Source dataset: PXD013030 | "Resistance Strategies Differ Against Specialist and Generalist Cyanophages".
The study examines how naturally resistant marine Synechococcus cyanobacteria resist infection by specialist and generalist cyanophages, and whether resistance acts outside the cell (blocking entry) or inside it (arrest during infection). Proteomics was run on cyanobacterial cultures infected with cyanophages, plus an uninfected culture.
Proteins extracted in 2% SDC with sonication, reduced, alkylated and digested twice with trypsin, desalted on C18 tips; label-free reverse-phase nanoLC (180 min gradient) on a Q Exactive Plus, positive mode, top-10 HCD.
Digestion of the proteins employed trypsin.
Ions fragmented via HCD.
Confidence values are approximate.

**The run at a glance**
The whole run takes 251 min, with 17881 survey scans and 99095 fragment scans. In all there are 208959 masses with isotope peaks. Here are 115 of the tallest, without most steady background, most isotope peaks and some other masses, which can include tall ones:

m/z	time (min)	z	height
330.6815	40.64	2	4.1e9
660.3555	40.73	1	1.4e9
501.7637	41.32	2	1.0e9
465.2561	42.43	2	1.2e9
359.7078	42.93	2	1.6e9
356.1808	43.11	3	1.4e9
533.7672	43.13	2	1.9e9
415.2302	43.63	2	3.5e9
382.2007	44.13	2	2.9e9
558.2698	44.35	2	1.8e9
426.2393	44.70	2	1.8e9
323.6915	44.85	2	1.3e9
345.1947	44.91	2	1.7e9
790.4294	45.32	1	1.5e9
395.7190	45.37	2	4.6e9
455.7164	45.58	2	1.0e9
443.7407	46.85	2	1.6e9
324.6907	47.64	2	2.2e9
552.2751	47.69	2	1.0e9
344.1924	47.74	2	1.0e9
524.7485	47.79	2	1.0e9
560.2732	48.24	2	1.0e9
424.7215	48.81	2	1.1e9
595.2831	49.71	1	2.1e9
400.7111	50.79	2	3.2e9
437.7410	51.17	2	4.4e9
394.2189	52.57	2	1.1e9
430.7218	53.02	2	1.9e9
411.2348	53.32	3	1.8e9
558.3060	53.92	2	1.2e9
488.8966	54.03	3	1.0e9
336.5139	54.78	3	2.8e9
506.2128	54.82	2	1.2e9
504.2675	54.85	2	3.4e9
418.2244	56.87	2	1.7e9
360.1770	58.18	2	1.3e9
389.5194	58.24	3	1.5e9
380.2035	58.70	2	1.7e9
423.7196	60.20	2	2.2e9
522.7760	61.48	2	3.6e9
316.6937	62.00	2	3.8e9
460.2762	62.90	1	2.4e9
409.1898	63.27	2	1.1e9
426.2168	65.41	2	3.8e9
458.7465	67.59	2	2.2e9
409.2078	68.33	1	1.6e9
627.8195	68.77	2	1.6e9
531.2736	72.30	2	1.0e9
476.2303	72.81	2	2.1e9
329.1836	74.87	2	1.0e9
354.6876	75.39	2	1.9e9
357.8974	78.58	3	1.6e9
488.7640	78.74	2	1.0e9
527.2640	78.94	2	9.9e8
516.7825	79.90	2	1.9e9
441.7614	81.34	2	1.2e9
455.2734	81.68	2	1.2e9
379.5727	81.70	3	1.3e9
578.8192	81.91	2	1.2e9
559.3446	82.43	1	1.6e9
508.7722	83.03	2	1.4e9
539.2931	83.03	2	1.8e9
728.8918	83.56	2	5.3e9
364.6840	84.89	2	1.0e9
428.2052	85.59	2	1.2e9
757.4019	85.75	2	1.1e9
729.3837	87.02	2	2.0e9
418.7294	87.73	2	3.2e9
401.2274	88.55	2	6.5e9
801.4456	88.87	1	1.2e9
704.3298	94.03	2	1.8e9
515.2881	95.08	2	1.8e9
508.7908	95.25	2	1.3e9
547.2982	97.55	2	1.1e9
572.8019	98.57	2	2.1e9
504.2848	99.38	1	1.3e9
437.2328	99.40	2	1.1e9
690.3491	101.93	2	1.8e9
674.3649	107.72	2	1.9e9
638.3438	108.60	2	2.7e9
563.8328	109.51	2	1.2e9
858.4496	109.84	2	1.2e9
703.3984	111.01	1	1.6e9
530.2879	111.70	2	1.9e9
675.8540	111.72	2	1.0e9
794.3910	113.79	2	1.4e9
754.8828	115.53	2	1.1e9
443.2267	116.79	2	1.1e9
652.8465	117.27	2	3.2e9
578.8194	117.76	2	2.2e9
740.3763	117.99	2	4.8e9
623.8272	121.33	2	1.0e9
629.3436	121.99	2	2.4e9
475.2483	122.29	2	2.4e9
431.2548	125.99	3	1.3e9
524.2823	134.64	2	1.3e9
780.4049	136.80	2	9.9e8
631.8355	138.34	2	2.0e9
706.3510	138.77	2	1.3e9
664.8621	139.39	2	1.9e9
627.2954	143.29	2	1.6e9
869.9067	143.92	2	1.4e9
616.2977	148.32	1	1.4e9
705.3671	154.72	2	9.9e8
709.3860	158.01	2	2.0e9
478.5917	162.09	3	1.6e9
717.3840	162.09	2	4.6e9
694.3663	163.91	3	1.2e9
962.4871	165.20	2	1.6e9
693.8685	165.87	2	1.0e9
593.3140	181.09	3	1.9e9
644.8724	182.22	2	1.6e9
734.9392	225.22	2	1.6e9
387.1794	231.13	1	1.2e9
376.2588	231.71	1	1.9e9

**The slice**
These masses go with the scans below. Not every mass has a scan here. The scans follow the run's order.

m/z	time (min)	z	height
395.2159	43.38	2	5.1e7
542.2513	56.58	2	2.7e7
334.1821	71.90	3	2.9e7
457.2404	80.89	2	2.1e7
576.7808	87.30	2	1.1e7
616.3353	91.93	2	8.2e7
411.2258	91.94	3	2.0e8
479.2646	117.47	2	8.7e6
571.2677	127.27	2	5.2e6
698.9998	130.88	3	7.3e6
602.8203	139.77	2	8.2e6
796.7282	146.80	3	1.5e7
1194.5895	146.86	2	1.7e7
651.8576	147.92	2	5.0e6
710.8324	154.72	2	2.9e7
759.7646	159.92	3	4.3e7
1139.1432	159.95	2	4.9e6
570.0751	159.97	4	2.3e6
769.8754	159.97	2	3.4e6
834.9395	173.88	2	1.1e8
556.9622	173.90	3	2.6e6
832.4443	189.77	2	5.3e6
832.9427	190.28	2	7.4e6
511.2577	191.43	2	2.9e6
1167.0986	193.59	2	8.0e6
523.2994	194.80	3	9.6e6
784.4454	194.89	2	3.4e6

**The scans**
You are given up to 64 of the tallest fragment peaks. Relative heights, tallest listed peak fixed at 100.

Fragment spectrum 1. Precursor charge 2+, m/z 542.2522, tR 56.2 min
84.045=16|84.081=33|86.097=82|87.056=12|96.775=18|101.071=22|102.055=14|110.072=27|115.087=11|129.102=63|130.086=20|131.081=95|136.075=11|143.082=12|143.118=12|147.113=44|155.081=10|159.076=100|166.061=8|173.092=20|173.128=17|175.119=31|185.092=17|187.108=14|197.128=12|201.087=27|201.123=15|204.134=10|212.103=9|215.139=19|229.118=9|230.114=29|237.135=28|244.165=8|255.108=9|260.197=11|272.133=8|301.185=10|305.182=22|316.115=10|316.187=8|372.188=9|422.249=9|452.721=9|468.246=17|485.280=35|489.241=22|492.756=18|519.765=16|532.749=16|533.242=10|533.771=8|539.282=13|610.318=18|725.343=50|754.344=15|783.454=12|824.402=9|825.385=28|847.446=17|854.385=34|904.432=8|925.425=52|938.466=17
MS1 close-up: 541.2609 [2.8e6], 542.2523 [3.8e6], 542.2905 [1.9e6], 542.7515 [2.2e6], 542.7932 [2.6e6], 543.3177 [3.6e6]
Proposed peptide: SAAEDAAYSAK - confident
Fragment assignments: immonium E-H2O at 84.045 | immonium K-NH3 at 84.081 | immonium E at 102.055 | y1-H2O+ at 129.102 | y1-NH3+ at 130.086 | a2+ at 131.081 | immonium Y at 136.075 | y1+ at 147.113 | b2+ at 159.076 | y2-NH3+ at 201.123 | b3-H2O+ at 212.103 | b3+ at 230.114 | y3+ at 305.182 | int. AED at 316.115 | y4+ at 468.246 | parent-H2O++ at 533.242 | y5+ at 539.282 | y6+ at 610.318 | y7+ at 725.343 | y8+ at 854.385 | y9+ at 925.425

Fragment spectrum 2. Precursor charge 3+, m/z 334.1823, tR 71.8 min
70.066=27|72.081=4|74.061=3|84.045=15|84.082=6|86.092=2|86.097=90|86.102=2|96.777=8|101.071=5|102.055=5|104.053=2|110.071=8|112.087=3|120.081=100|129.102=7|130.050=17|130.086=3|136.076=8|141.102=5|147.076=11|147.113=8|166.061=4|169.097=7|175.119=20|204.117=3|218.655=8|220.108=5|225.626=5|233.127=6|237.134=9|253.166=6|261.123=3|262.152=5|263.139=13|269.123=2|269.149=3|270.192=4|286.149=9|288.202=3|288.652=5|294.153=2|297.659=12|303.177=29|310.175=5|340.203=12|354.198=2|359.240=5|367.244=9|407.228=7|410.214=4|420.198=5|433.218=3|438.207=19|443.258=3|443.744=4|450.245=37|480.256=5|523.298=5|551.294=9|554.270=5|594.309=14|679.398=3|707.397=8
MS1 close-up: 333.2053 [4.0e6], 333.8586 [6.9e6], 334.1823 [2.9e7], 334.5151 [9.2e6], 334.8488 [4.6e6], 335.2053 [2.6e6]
Proposed peptide: VHGSGLFQR - confident
Fragment assignments: immonium V at 72.081 | immonium Q-NH3 at 84.045 | immonium L/I at 86.097 | immonium Q at 101.071 | immonium H at 110.071 | immonium R-NH3 at 112.087 | immonium F at 120.081 | y1+ at 175.119 | y3++ at 225.626 | b2+ at 237.134 | y2-NH3+ at 286.149 | b3+ at 294.153 | y2+ at 303.177 | y6++ at 354.198 | a5+ at 410.214 | b5-H2O+ at 420.198 | y3-NH3+ at 433.218 | b5+ at 438.207 | y3+ at 450.245 | a6+ at 523.298 | b6+ at 551.294

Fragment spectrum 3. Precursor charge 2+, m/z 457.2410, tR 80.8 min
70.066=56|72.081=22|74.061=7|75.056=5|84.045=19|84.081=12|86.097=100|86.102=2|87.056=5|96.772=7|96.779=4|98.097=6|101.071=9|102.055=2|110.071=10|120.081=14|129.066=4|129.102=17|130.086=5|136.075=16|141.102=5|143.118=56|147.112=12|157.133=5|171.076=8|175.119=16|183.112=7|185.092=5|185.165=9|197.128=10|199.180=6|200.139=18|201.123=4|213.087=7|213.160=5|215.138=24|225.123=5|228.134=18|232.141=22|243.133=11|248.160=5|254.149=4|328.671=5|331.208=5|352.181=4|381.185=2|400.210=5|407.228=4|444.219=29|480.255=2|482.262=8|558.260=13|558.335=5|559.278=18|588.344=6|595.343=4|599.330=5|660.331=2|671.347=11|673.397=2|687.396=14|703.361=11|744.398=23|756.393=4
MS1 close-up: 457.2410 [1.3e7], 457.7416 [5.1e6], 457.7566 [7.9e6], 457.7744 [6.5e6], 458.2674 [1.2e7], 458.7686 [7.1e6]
Proposed peptide: ELLNPDGR - confident
Fragment assignments: immonium P at 70.066 | immonium E-H2O at 84.045 | immonium L/I at 86.097 | immonium N at 87.056 | a1+ at 102.055 | y1+ at 175.119 | a2+ at 215.138 | b2-H2O+ at 225.123 | y2+ at 232.141 | b2+ at 243.133 | y4+ at 444.219 | y5+ at 558.260 | y6+ at 671.347

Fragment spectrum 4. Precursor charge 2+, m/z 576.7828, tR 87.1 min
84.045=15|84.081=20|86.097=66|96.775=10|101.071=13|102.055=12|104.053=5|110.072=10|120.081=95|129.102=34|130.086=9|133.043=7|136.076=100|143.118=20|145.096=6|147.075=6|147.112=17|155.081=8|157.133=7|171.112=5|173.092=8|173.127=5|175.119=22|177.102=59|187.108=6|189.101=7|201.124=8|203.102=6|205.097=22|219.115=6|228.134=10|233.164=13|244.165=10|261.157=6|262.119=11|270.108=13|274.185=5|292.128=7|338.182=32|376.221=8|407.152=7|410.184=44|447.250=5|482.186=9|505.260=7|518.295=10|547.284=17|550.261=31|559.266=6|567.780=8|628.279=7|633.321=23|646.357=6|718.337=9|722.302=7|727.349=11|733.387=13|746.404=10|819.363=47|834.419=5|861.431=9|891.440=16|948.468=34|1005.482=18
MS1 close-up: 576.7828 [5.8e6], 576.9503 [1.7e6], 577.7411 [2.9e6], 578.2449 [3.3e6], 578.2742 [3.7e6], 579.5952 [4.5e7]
Proposed peptide: (cam)-FGGTSVGSVER - possible
Fragment assignments: immonium E-H2O at 84.045 | immonium E at 102.055 | immonium F at 120.081 | y1+ at 175.119 | a1+ at 177.102 | b1+ at 205.097 | b2+ at 262.119 | y5+ at 547.284 | parent-H2O++ at 567.780 | y6+ at 646.357 | y7+ at 733.387 | y8+ at 834.419 | y9+ at 891.440 | y10+ at 948.468

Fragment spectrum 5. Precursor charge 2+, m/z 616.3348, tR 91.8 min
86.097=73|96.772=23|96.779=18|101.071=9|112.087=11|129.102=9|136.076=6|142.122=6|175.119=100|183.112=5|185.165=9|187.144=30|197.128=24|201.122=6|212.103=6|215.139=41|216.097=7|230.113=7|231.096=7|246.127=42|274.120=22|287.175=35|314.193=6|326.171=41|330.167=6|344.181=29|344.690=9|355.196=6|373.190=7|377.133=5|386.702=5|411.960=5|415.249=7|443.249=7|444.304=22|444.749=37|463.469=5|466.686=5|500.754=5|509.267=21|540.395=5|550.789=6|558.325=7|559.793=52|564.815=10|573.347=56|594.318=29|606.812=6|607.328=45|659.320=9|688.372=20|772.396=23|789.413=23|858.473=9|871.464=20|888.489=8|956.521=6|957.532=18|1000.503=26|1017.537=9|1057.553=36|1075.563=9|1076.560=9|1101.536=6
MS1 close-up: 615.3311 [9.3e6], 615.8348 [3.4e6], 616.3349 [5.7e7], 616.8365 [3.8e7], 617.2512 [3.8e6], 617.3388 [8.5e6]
Proposed peptide: ITEVTDELRR - confident
Fragment assignments: immonium L/I at 86.097 | immonium R-NH3 at 112.087 | y1+ at 175.119 | int. VT-H2O at 183.112 | a2+ at 187.144 | b2-H2O+ at 197.128 | int. VT at 201.122 | b2+ at 215.139 | int. TE at 231.096 | y2-NH3+ at 314.193 | b3-H2O+ at 326.171 | int. TEV at 330.167 | b3+ at 344.181 | y5++ at 344.690 | y6-NH3++ at 386.702 | b4+ at 443.249 | y3+ at 444.304 | y7++ at 444.749 | y8-NH3++ at 500.754 | y8++ at 509.267 | y9-H2O++ at 550.789 | y9++ at 559.793 | y4+ at 573.347 | parent-H2O++ at 607.328 | b6+ at 659.320 | y5+ at 688.372 | y6-NH3+ at 772.396 | y6+ at 789.413 | y7-NH3+ at 871.464 | y7+ at 888.489 | y8-NH3+ at 1000.503 | y8+ at 1017.537 | b9+ at 1057.553

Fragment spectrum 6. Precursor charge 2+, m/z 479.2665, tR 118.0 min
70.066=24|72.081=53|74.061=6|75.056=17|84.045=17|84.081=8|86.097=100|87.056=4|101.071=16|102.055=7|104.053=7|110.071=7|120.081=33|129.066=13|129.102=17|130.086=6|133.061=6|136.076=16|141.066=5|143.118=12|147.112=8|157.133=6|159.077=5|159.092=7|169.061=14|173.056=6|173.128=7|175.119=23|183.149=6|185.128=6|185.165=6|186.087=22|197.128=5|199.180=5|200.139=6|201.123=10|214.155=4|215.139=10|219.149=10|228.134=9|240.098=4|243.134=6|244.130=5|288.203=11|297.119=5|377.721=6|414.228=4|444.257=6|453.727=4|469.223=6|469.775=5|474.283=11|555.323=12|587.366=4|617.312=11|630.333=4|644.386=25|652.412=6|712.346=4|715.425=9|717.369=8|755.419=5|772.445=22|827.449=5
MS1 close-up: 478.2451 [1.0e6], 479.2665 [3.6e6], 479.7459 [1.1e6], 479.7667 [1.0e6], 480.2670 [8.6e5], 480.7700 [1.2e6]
Proposed peptide: GQQGLWIR - confident
Fragment assignments: immonium Q-NH3 at 84.045 | immonium L/I at 86.097 | immonium Q at 101.071 | immonium W at 159.092 | b2-NH3+ at 169.061 | y1+ at 175.119 | b2+ at 186.087 | y2+ at 288.203 | b3-NH3+ at 297.119 | y3+ at 474.283 | y4+ at 587.366 | y5+ at 644.386 | y6-NH3+ at 755.419 | y6+ at 772.445

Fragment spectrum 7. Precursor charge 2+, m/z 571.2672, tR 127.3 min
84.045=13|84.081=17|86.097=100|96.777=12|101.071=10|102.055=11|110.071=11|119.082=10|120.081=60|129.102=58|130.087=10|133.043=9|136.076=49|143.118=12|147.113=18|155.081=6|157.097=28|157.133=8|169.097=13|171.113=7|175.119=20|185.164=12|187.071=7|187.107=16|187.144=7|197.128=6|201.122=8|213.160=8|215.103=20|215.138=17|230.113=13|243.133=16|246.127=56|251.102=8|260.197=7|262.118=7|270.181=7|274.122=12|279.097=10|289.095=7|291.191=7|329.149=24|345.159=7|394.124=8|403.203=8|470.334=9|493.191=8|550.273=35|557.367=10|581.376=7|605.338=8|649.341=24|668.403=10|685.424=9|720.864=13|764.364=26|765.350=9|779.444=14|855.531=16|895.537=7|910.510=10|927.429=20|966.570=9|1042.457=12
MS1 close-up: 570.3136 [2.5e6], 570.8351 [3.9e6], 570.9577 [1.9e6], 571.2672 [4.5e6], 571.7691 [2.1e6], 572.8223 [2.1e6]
Proposed peptide: VDYDVFNNR - confident
Fragment assignments: immonium F at 120.081 | immonium Y at 136.076 | y1+ at 175.119 | a2+ at 187.107 | b2+ at 215.103 | int. DYD at 394.124 | y3+ at 403.203 | b4+ at 493.191 | y4+ at 550.273 | y5+ at 649.341 | y6+ at 764.364 | y7+ at 927.429 | y8+ at 1042.457

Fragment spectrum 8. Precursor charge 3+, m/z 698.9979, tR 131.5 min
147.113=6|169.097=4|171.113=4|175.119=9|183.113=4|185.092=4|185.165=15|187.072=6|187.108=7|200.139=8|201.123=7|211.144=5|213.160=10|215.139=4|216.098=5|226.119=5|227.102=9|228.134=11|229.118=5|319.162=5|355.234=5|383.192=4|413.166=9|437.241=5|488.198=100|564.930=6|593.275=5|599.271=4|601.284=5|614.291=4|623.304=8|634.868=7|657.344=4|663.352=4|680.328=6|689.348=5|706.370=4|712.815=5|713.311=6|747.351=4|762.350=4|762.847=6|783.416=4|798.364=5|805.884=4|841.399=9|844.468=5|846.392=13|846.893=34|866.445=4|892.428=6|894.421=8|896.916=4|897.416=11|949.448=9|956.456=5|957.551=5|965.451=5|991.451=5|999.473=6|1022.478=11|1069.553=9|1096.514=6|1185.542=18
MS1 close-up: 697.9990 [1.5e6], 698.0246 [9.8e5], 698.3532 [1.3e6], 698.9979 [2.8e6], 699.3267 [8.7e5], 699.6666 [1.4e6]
Proposed peptide: PSTQANLESAFGGESMANRK - probable
Fragment assignments: y1+ at 147.113 | b2+ at 185.092 | b6+ at 599.271 | y6-NH3+ at 689.348 | y6+ at 706.370 | y15++ at 805.884 | b8+ at 841.399 | y8+ at 892.428 | y17-NH3++ at 896.916 | y9+ at 949.448 | b10+ at 999.473 | y10+ at 1096.514 | b12-H2O+ at 1185.542

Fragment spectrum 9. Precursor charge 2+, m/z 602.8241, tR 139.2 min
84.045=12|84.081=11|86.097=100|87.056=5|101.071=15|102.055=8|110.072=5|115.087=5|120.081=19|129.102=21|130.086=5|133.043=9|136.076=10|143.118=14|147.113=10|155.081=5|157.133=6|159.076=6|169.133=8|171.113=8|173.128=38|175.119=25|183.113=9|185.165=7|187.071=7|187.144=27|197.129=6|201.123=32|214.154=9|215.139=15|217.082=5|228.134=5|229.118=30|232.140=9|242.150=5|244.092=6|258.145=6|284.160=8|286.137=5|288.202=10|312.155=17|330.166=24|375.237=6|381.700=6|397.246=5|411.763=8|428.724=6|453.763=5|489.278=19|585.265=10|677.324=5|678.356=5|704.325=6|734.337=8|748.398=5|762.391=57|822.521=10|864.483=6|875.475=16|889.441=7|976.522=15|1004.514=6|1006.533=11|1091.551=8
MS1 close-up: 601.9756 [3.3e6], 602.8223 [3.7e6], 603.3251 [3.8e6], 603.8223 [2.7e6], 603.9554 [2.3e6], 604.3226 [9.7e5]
Proposed peptide: LDTLC(cam)INSIR - confident
Fragment assignments: immonium L/I at 86.097 | immonium N at 87.056 | immonium C(cam) at 133.043 | y1+ at 175.119 | int. TL-CO at 187.144 | int. TL-H2O at 197.129 | a2+ at 201.123 | int. TL at 215.139 | int. DT at 217.082 | int. IN at 228.134 | b2+ at 229.118 | y2+ at 288.202 | b3-H2O+ at 312.155 | b3+ at 330.166 | y3+ at 375.237 | y6++ at 381.700 | y4+ at 489.278 | b5-H2O+ at 585.265 | y6+ at 762.391 | y7+ at 875.475 | y8+ at 976.522 | y9+ at 1091.551

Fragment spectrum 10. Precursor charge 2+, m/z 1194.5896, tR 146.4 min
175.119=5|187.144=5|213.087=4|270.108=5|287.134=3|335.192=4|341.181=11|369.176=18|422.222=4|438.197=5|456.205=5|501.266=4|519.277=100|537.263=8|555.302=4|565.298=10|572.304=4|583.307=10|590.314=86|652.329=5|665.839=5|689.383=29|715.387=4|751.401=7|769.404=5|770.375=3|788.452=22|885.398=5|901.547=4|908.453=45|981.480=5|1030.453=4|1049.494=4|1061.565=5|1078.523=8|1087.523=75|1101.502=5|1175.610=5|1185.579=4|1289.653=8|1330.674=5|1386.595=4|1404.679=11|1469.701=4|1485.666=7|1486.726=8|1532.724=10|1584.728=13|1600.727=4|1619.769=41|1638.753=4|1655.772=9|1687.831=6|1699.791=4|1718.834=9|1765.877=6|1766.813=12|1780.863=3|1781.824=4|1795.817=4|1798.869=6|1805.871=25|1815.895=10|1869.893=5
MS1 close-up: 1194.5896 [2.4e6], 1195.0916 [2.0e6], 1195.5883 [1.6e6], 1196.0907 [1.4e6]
Proposed peptide: TLPDGVSVSQDNNC(cam)IVVAPSTSK - confident
Fragment assignments: a2+ at 187.144 | int. PD at 213.087 | int. PDG at 270.108 | y3+ at 335.192 | int. PDGV at 369.176 | y4+ at 422.222 | int. PDGVS at 456.205 | y5-H2O+ at 501.266 | y5+ at 519.277 | b6-H2O+ at 565.298 | y6-H2O+ at 572.304 | b6+ at 583.307 | y6+ at 590.314 | b7-H2O+ at 652.329 | y7+ at 689.383 | b8-H2O+ at 751.401 | b8+ at 769.404 | y8+ at 788.452 | y19++ at 981.480 | y10+ at 1061.565 | y21-H2O++ at 1078.523 | y21++ at 1087.523 | y11+ at 1175.610 | parent-H2O++ at 1185.579 | y12+ at 1289.653 | y13+ at 1404.679 | y14+ at 1532.724 | b15+ at 1600.727 | y15+ at 1619.769 | b16+ at 1699.791 | y16+ at 1718.834 | b17-H2O+ at 1780.863 | b17-NH3+ at 1781.824 | b17+ at 1798.869 | y17+ at 1805.871 | b18+ at 1869.893

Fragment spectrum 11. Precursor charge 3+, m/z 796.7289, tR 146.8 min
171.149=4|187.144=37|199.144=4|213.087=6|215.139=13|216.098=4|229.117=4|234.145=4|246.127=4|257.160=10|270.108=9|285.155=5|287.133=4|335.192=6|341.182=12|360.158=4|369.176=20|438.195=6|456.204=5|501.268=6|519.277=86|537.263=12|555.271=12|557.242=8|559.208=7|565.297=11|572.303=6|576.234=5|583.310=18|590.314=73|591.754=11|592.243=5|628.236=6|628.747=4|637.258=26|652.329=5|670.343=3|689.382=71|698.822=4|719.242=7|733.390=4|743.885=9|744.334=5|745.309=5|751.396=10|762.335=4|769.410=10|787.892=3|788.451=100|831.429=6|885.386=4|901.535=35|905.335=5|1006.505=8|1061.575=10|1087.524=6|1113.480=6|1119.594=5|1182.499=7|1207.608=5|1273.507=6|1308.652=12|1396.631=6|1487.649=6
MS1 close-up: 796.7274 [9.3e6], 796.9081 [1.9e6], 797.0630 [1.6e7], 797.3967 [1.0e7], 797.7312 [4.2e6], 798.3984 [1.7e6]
Same neutral mass as scan 10, in a different charge state and at about the same time. Shared peaks include scan 10's b8+, y3+, y5+, y6+, y7+, y8+, y10+ and y21++.
Proposed peptide: TLPDGVSVSQDNNC(cam)IVVAPSTSK - confident
Fragment assignments: int. VV-CO at 171.149 | a2+ at 187.144 | int. VV at 199.144 | int. PD at 213.087 | b2+ at 215.139 | int. SQ at 216.098 | y2+ at 234.145 | int. PDG at 270.108 | y3+ at 335.192 | int. PDGV at 369.176 | y5-H2O+ at 501.268 | y5+ at 519.277 | b6-H2O+ at 565.297 | y6-H2O+ at 572.303 | b6+ at 583.310 | y6+ at 590.314 | b7-H2O+ at 652.329 | b7+ at 670.343 | y7+ at 689.382 | b8-H2O+ at 751.396 | b8+ at 769.410 | y8+ at 788.451 | y9+ at 901.535 | y10+ at 1061.575 | y21++ at 1087.524 | b14+ at 1487.649

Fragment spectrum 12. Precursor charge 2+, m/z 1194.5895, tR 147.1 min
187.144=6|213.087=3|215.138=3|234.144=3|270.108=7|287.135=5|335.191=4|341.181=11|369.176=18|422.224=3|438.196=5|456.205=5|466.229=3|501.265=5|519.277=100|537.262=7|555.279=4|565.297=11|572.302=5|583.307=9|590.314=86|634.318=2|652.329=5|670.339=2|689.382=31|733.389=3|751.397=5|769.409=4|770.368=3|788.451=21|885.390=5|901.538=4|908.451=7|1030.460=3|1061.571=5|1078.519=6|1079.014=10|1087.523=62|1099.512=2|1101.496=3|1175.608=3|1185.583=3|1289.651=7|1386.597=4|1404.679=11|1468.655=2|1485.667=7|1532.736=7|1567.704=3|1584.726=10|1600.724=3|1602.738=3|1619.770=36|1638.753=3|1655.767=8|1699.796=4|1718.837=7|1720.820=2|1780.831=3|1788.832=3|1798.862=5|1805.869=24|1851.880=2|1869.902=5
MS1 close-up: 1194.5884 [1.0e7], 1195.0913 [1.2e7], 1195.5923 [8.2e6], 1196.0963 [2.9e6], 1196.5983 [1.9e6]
Same precursor as scan 10. The peaks in common include that scan's y11+, y12+, y13+, y14+, y15+, y16+, y17+ and y21++.
Proposed peptide: TLPDGVSVSQDNNC(cam)IVVAPSTSK - confident
Fragment assignments: a2+ at 187.144 | int. PD at 213.087 | b2+ at 215.138 | y2+ at 234.144 | int. PDG at 270.108 | y3+ at 335.191 | int. PDGV at 369.176 | y4+ at 422.224 | int. PDGVS at 456.205 | b5-H2O+ at 466.229 | y5-H2O+ at 501.265 | y5+ at 519.277 | int. PDGVSV at 555.279 | b6-H2O+ at 565.297 | y6-H2O+ at 572.302 | b6+ at 583.307 | y6+ at 590.314 | b7-H2O+ at 652.329 | b7+ at 670.339 | y7+ at 689.382 | b8-H2O+ at 751.397 | b8+ at 769.409 | y8+ at 788.451 | y9+ at 901.538 | y10+ at 1061.571 | y21-H2O++ at 1078.519 | y21-NH3++ at 1079.014 | y21++ at 1087.523 | y11+ at 1175.608 | parent-H2O++ at 1185.583 | y12+ at 1289.651 | y13+ at 1404.679 | y14+ at 1532.736 | b15+ at 1600.724 | y15-NH3+ at 1602.738 | y15+ at 1619.770 | b16+ at 1699.796 | y16+ at 1718.837 | y17-NH3+ at 1788.832 | b17+ at 1798.862 | y17+ at 1805.869 | b18-H2O+ at 1851.880 | b18+ at 1869.902

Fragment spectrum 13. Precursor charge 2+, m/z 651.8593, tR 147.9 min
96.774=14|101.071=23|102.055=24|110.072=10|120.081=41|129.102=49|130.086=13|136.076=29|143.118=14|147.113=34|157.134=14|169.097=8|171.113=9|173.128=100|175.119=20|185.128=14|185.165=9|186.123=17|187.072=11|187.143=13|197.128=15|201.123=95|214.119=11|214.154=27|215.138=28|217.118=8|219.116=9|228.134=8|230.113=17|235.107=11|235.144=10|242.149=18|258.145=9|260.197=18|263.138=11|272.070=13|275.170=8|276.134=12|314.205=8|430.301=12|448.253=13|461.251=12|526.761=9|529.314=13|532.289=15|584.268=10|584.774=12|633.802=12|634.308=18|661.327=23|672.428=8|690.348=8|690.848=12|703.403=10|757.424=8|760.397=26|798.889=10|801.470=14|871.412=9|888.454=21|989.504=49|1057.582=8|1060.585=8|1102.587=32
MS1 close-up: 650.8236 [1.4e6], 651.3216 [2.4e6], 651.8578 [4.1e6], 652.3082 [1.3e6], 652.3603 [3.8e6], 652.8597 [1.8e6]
Proposed peptide: TVITQVEAWQK - confident
Fragment assignments: immonium Q at 101.071 | immonium E at 102.055 | y1-H2O+ at 129.102 | y1-NH3+ at 130.086 | y1+ at 147.113 | a2+ at 173.128 | b2+ at 201.123 | y2-NH3+ at 258.145 | y2+ at 275.170 | b3+ at 314.205 | y3+ at 461.251 | y4+ at 532.289 | y5+ at 661.327 | y6+ at 760.397 | y7+ at 888.454 | y8+ at 989.504 | y9+ at 1102.587

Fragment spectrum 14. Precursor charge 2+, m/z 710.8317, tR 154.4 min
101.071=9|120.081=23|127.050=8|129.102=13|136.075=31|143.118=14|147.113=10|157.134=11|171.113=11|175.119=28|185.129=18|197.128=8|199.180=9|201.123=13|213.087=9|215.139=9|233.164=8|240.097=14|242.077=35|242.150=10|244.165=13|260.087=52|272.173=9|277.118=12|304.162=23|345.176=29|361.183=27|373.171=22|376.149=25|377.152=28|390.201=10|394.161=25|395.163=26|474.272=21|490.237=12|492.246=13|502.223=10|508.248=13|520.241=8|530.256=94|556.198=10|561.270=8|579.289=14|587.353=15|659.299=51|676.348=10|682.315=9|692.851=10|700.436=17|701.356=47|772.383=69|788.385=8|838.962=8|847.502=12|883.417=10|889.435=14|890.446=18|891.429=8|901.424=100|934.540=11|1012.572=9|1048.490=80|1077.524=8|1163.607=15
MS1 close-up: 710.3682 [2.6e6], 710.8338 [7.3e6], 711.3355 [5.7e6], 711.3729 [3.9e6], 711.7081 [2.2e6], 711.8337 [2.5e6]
Proposed peptide: GSDLFELEPEER - confident
Fragment assignments: immonium F at 120.081 | b2-H2O+ at 127.050 | y1+ at 175.119 | b3-H2O+ at 242.077 | b3+ at 260.087 | int. FE at 277.118 | y2+ at 304.162 | a4+ at 345.176 | b4+ at 373.171 | int. LFE at 390.201 | a5+ at 492.246 | b5-H2O+ at 502.223 | b5+ at 520.241 | y4+ at 530.256 | y5+ at 659.299 | y11++ at 682.315 | y6+ at 772.383 | y7-H2O+ at 883.417 | y7+ at 901.424 | y8+ at 1048.490

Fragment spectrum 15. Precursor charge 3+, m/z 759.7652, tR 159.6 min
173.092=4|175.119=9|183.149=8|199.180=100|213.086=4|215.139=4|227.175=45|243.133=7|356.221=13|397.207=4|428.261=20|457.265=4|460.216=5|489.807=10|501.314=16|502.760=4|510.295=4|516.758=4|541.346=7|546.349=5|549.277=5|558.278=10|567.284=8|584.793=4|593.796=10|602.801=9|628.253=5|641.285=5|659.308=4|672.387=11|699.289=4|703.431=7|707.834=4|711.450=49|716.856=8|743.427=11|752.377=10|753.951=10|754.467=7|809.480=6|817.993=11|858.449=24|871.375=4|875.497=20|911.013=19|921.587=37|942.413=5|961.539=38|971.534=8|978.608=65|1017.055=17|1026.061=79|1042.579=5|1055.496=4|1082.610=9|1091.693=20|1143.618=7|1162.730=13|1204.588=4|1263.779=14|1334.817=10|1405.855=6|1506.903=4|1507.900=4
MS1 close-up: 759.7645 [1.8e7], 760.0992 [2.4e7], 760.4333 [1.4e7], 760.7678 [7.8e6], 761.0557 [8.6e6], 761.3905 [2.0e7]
Proposed peptide: IIETADQTAATAIGPIPLPTKR - confident
Fragment assignments: int. TA at 173.092 | y1+ at 175.119 | a2+ at 199.180 | int. IE-CO at 215.139 | b2+ at 227.175 | int. IE at 243.133 | b3+ at 356.221 | b4+ at 457.265 | y9++ at 489.807 | y4+ at 501.314 | b5-H2O+ at 510.295 | y10++ at 546.349 | y14++ at 703.431 | y6+ at 711.450 | y15++ at 753.951 | y17++ at 875.497 | y18++ at 911.013 | y8+ at 921.587 | y19++ at 961.539 | y9+ at 978.608 | y20-H2O++ at 1017.055 | y20++ at 1026.061 | y21++ at 1082.610 | y10+ at 1091.693 | y11+ at 1162.730 | y12+ at 1263.779 | y13+ at 1334.817 | y14+ at 1405.855 | y15+ at 1506.903 | y15+ 13C at 1507.900

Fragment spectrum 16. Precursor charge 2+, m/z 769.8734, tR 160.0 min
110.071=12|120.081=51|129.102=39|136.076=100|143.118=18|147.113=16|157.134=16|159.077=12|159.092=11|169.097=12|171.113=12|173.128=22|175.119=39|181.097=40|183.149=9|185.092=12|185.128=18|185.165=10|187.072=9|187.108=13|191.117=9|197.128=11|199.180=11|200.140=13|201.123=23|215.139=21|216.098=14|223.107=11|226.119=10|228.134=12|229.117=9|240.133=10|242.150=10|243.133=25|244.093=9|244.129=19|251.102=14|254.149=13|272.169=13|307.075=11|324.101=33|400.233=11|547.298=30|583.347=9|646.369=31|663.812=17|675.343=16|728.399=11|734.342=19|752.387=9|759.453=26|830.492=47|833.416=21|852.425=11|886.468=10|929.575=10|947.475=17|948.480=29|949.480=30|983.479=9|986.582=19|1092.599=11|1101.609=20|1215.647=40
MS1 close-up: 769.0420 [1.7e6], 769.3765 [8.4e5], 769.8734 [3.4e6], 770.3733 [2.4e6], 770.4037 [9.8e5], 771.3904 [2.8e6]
Proposed peptide: YC(cam)NN(deam)GVALVFRPAG - confident
Fragment assignments: immonium F at 120.081 | immonium Y at 136.076 | y3-H2O+ at 226.119 | int. GVA at 228.134 | y3+ at 244.129 | b2+ at 324.101 | y4+ at 400.233 | y5+ at 547.298 | y6+ at 646.369 | y7+ at 759.453 | y8+ at 830.492 | y9+ at 929.575 | y10+ at 986.582 | y11+ at 1101.609 | y12+ at 1215.647

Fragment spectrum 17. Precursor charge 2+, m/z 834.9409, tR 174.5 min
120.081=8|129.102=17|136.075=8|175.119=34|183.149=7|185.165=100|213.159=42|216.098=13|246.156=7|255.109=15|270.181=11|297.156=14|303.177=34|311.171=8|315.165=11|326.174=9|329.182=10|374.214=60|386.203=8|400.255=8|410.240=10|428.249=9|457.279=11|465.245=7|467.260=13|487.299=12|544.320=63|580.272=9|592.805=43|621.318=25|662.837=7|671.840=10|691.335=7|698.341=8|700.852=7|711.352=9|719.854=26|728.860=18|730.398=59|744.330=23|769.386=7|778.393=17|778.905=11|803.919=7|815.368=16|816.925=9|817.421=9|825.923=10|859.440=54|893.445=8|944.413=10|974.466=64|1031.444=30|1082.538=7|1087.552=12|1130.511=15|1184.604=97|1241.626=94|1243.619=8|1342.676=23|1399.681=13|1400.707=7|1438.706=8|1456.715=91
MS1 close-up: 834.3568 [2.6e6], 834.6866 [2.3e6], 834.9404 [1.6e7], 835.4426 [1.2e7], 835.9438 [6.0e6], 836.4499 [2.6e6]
Proposed peptide: IVGGTGPLDEWGIAGAR - confident
Fragment assignments: y1+ at 175.119 | a2+ at 185.165 | b2+ at 213.159 | int. GGT at 216.098 | y2+ at 246.156 | b3+ at 270.181 | y3+ at 303.177 | int. VGGT at 315.165 | y4+ at 374.214 | a5+ at 400.255 | b5-H2O+ at 410.240 | b5+ at 428.249 | b6-H2O+ at 467.260 | y5+ at 487.299 | y6+ at 544.320 | y11++ at 592.805 | y12++ at 621.318 | y13-H2O++ at 662.837 | y13++ at 671.840 | y15-H2O++ at 719.854 | y15++ at 728.860 | y7+ at 730.398 | y16-H2O++ at 769.386 | y16++ at 778.393 | y8+ at 859.440 | y9+ at 974.466 | y10+ at 1087.552 | y11+ at 1184.604 | y12+ at 1241.626 | y13+ at 1342.676 | y15-H2O+ at 1438.706 | y15+ at 1456.715

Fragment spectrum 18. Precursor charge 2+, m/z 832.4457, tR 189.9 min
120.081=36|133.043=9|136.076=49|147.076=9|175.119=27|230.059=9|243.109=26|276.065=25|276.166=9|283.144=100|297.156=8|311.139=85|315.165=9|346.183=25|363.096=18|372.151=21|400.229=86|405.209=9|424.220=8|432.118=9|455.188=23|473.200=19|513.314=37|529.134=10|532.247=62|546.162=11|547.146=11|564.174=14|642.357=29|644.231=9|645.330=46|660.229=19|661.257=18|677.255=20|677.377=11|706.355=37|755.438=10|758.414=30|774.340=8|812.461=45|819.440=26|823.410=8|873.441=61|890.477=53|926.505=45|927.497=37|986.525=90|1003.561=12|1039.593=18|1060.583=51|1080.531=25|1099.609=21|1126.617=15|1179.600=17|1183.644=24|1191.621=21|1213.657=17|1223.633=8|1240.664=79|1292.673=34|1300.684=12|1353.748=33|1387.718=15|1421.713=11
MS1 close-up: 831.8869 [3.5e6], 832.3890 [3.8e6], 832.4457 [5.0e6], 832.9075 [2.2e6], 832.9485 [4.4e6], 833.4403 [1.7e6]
Proposed peptide: FYLGGSLNGLELPQR - confident
Fragment assignments: immonium F at 120.081 | immonium Y at 136.076 | y1+ at 175.119 | a2+ at 283.144 | int. SLN-H2O at 297.156 | b2+ at 311.139 | int. SLN at 315.165 | y3+ at 400.229 | b3+ at 424.220 | y4+ at 513.314 | y5+ at 642.357 | y13++ at 677.377 | y6+ at 755.438 | y7+ at 812.461 | y8+ at 926.505 | y9+ at 1039.593 | y10+ at 1126.617 | y11+ at 1183.644 | y12-NH3+ at 1223.633 | y12+ at 1240.664 | y13+ at 1353.748
Apparently also in the isolation window: C(cam)DSSNILDILGEGNR/2 at m/z 831.89, with b2+ at 276.065 | y3+ at 346.183 | b3+ at 363.096 | y5+ at 532.247 | b5+ at 564.174 | y6+ at 645.330 | b6+ at 677.255 | y7+ at 758.414 | y8+ at 873.441 | y9+ at 986.525 | y10+ at 1099.609 | y11+ at 1213.657 | y12+ at 1300.684 | y13+ at 1387.718

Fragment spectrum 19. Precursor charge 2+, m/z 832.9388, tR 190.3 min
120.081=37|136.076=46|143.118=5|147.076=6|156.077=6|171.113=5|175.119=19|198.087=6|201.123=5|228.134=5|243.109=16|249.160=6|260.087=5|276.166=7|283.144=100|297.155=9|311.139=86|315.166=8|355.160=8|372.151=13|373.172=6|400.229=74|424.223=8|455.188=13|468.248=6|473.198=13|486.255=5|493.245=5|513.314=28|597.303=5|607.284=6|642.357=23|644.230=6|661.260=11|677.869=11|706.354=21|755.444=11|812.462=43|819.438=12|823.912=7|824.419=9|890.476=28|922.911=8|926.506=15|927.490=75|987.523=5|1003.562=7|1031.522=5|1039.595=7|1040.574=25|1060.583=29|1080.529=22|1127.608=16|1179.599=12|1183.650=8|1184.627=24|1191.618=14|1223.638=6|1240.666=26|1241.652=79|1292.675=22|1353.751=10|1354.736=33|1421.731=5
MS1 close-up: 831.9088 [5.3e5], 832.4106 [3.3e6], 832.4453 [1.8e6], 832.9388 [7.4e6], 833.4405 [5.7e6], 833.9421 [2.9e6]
Relative to scan 18, the neutral mass is about 0.99 Da heavier. The peaks in common include that scan's b2+, b3+, y1+, y3+, y4+, y5+, y6+ and y7+. Moved by the same mass: scan 18's y8+ to 927.490, y9+ to 1040.574, y10+ to 1127.608, y11+ to 1184.627, y12+ to 1241.652.
Proposed peptide: FYLGGSLN(deam)GLELPQR - confident
Fragment assignments: immonium F at 120.081 | immonium Y at 136.076 | int. LG-CO at 143.118 | int. LG at 171.113 | y1+ at 175.119 | int. SL at 201.123 | int. LGG at 228.134 | a2+ at 283.144 | b2+ at 311.139 | int. LGGS at 315.166 | int. GSLN(deam) at 373.172 | y3+ at 400.229 | b3+ at 424.223 | int. ELPQ at 468.248 | y4+ at 513.314 | b6-H2O+ at 607.284 | y5+ at 642.357 | y13++ at 677.869 | y6+ at 755.444 | y7+ at 812.462 | parent-NH3++ at 824.419 | y8+ at 927.490 | y9+ at 1040.574 | y10+ at 1127.608 | y11+ at 1184.627 | y12-H2O+ at 1223.638 | y12+ at 1241.652 | y13+ at 1354.736

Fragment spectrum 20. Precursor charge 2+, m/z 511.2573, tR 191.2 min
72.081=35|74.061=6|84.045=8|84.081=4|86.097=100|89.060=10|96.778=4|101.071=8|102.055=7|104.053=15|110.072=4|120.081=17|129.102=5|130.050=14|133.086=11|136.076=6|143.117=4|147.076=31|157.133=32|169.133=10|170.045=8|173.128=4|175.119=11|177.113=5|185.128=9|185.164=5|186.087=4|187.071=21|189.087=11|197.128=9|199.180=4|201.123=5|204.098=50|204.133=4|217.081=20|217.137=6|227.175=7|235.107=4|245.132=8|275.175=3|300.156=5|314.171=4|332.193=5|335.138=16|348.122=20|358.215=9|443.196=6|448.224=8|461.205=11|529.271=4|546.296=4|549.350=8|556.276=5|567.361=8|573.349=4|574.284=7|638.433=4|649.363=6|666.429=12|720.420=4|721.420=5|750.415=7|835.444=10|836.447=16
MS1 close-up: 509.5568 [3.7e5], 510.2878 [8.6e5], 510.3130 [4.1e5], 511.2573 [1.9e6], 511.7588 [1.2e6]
Proposed peptide: SEMLLLMGQ - confident
Fragment assignments: immonium E-H2O at 84.045 | immonium L/I at 86.097 | immonium Q at 101.071 | immonium E at 102.055 | immonium M at 104.053 | y1-NH3+ at 130.050 | y1+ at 147.076 | y2-H2O+ at 186.087 | y2-NH3+ at 187.071 | a2+ at 189.087 | int. LL-CO at 199.180 | y2+ at 204.098 | b2+ at 217.081 | int. ML-CO at 217.137 | int. LL at 227.175 | int. ML at 245.132 | y3+ at 335.138 | b3+ at 348.122 | int. MLL at 358.215 | b4-H2O+ at 443.196 | y4+ at 448.224 | b4+ at 461.205 | a5+ at 546.296 | b5-H2O+ at 556.276 | b5+ at 574.284

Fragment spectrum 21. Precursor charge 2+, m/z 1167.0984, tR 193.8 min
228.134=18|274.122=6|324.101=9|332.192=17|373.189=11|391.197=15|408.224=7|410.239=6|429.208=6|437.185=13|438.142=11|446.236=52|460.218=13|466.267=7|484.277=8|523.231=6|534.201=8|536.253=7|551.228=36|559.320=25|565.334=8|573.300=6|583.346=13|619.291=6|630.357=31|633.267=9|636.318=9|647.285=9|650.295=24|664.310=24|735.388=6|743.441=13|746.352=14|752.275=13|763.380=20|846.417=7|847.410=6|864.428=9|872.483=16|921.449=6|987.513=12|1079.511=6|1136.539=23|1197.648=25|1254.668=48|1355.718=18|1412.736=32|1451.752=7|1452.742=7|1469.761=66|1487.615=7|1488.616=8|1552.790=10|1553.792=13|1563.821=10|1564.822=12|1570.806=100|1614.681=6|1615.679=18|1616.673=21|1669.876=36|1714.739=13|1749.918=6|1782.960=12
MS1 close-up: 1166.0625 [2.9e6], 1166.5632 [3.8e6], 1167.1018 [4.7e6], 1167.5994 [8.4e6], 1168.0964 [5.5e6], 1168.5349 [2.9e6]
Proposed peptide: INYC(cam)LVTGGTGPLDELAINGQK - confident
Fragment assignments: b2+ at 228.134 | int. C(cam)L at 274.122 | int. YC(cam) at 324.101 | y3+ at 332.192 | b3-H2O+ at 373.189 | b3+ at 391.197 | y4-NH3+ at 429.208 | int. YC(cam)L at 437.185 | int. NYC(cam) at 438.142 | y4+ at 446.236 | a4+ at 523.231 | b4-NH3+ at 534.201 | int. YC(cam)LV at 536.253 | b4+ at 551.228 | y5+ at 559.320 | y6+ at 630.357 | a5+ at 636.318 | b5-NH3+ at 647.285 | b5+ at 664.310 | y15++ at 735.388 | y7+ at 743.441 | b6-NH3+ at 746.352 | b6+ at 763.380 | b7-H2O+ at 846.417 | b7+ at 864.428 | y8+ at 872.483 | b8+ at 921.449 | y9+ at 987.513 | b10+ at 1079.511 | b11+ at 1136.539 | y11+ at 1197.648 | y12+ at 1254.668 | y13+ at 1355.718 | y14+ at 1412.736 | y15-H2O+ at 1451.752 | y15-NH3+ at 1452.742 | y15+ at 1469.761 | y16-H2O+ at 1552.790 | y16-NH3+ at 1553.792 | y16+ at 1570.806 | y17+ at 1669.876 | y18+ at 1782.960

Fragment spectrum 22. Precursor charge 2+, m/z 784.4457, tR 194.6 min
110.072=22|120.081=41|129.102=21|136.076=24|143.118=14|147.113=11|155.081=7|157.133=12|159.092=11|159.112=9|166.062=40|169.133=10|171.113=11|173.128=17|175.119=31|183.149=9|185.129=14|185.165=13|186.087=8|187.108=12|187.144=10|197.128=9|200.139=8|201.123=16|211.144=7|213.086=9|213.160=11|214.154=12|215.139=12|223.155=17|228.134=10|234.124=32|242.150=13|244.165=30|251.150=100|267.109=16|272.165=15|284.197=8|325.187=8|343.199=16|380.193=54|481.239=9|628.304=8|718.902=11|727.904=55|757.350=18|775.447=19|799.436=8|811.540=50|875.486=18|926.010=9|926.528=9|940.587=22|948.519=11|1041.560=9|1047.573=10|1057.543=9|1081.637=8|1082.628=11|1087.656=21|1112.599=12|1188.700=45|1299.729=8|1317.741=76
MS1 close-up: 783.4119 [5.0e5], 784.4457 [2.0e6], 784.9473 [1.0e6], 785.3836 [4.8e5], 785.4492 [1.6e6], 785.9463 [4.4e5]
Proposed peptide: IHETFEPLVTLLR - confident
Fragment assignments: immonium H at 110.072 | immonium F at 120.081 | int. VT-CO at 173.128 | y1+ at 175.119 | int. PL-CO at 183.149 | int. LV-CO at 185.165 | int. TL-CO at 187.144 | int. TL-H2O at 197.128 | int. VT at 201.123 | int. PL at 211.144 | int. LV at 213.160 | int. TL at 215.139 | a2+ at 223.155 | b2+ at 251.150 | int. HE at 267.109 | b3+ at 380.193 | b4+ at 481.239 | b5+ at 628.304 | y12-H2O++ at 718.902 | y12++ at 727.904 | b6+ at 757.350 | parent-H2O++ at 775.447 | y7+ at 811.540 | y8+ at 940.587 | y9+ at 1087.656 | y10+ at 1188.700 | y11-H2O+ at 1299.729 | y11+ at 1317.741

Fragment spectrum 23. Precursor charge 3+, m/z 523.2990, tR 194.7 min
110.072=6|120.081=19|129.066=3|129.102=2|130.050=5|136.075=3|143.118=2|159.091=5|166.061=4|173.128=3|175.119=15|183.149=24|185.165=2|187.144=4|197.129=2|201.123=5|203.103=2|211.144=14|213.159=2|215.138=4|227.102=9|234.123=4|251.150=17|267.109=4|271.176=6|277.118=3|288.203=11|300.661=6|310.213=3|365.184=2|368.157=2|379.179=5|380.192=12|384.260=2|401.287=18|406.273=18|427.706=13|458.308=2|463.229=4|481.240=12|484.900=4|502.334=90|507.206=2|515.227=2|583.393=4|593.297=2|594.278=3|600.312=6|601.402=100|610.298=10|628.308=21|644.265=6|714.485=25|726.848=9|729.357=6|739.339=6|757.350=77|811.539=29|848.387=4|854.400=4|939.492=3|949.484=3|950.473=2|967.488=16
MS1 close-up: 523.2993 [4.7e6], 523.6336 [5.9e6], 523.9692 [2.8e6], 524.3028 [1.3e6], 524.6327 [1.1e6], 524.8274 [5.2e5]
The same neutral mass as scan 22, at another charge and at about the same time. Shared peaks include scan 22's b2+, b3+, b4+, b5+, b6+, y1+ and y7+.
Proposed peptide: IHETFEPLVTLLR - confident
Fragment assignments: immonium H at 110.072 | immonium F at 120.081 | int. VT-CO at 173.128 | y1+ at 175.119 | int. PL-CO at 183.149 | int. LV-CO at 185.165 | int. TL-CO at 187.144 | int. TL-H2O at 197.129 | int. VT at 201.123 | int. PL at 211.144 | int. LV at 213.159 | int. TL at 215.138 | int. EP at 227.102 | b2+ at 251.150 | int. HE at 267.109 | y2-NH3+ at 271.176 | int. FE at 277.118 | y2+ at 288.203 | int. PLV at 310.213 | int. HET at 368.157 | b6++ at 379.179 | b3+ at 380.192 | y3-NH3+ at 384.260 | y3+ at 401.287 | y7++ at 406.273 | b7++ at 427.706 | b4-H2O+ at 463.229 | b4+ at 481.240 | y4+ at 502.334 | int. ETFE at 507.206 | int. HETF at 515.227 | y5-H2O+ at 583.393 | a5+ at 600.312 | y5+ at 601.402 | b5-H2O+ at 610.298 | b5+ at 628.308 | y6+ at 714.485 | a6+ at 729.357 | b6-H2O+ at 739.339 | b6+ at 757.350 | y7+ at 811.539 | b7+ at 854.400 | a8+ at 939.492 | b8-H2O+ at 949.484 | b8+ at 967.488

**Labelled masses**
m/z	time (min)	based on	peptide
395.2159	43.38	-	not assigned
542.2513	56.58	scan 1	SAAEDAAYSAK
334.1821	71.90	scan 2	VHGSGLFQR
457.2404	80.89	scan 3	ELLNPDGR
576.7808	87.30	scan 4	(cam)-FGGTSVGSVER (uncertain)
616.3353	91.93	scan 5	ITEVTDELRR
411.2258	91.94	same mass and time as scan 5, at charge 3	ITEVTDELRR
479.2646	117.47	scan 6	GQQGLWIR
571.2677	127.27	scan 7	VDYDVFNNR
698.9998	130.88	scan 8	PSTQANLESAFGGESMANRK
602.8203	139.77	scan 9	LDTLC(cam)INSIR
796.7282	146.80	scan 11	TLPDGVSVSQDNNC(cam)IVVAPSTSK
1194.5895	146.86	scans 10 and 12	TLPDGVSVSQDNNC(cam)IVVAPSTSK
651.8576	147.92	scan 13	TVITQVEAWQK
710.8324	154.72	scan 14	GSDLFELEPEER
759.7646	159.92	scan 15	IIETADQTAATAIGPIPLPTKR
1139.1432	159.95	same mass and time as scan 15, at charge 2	IIETADQTAATAIGPIPLPTKR
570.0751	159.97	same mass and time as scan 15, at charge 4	IIETADQTAATAIGPIPLPTKR
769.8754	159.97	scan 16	YC(cam)NN(deam)GVALVFRPAG
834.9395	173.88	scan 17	IVGGTGPLDEWGIAGAR
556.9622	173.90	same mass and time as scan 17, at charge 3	IVGGTGPLDEWGIAGAR
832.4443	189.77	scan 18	FYLGGSLNGLELPQR
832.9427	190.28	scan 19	FYLGGSLN(deam)GLELPQR
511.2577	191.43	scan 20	SEMLLLMGQ
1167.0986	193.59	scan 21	INYC(cam)LVTGGTGPLDELAINGQK
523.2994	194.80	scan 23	IHETFEPLVTLLR
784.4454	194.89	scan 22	IHETFEPLVTLLR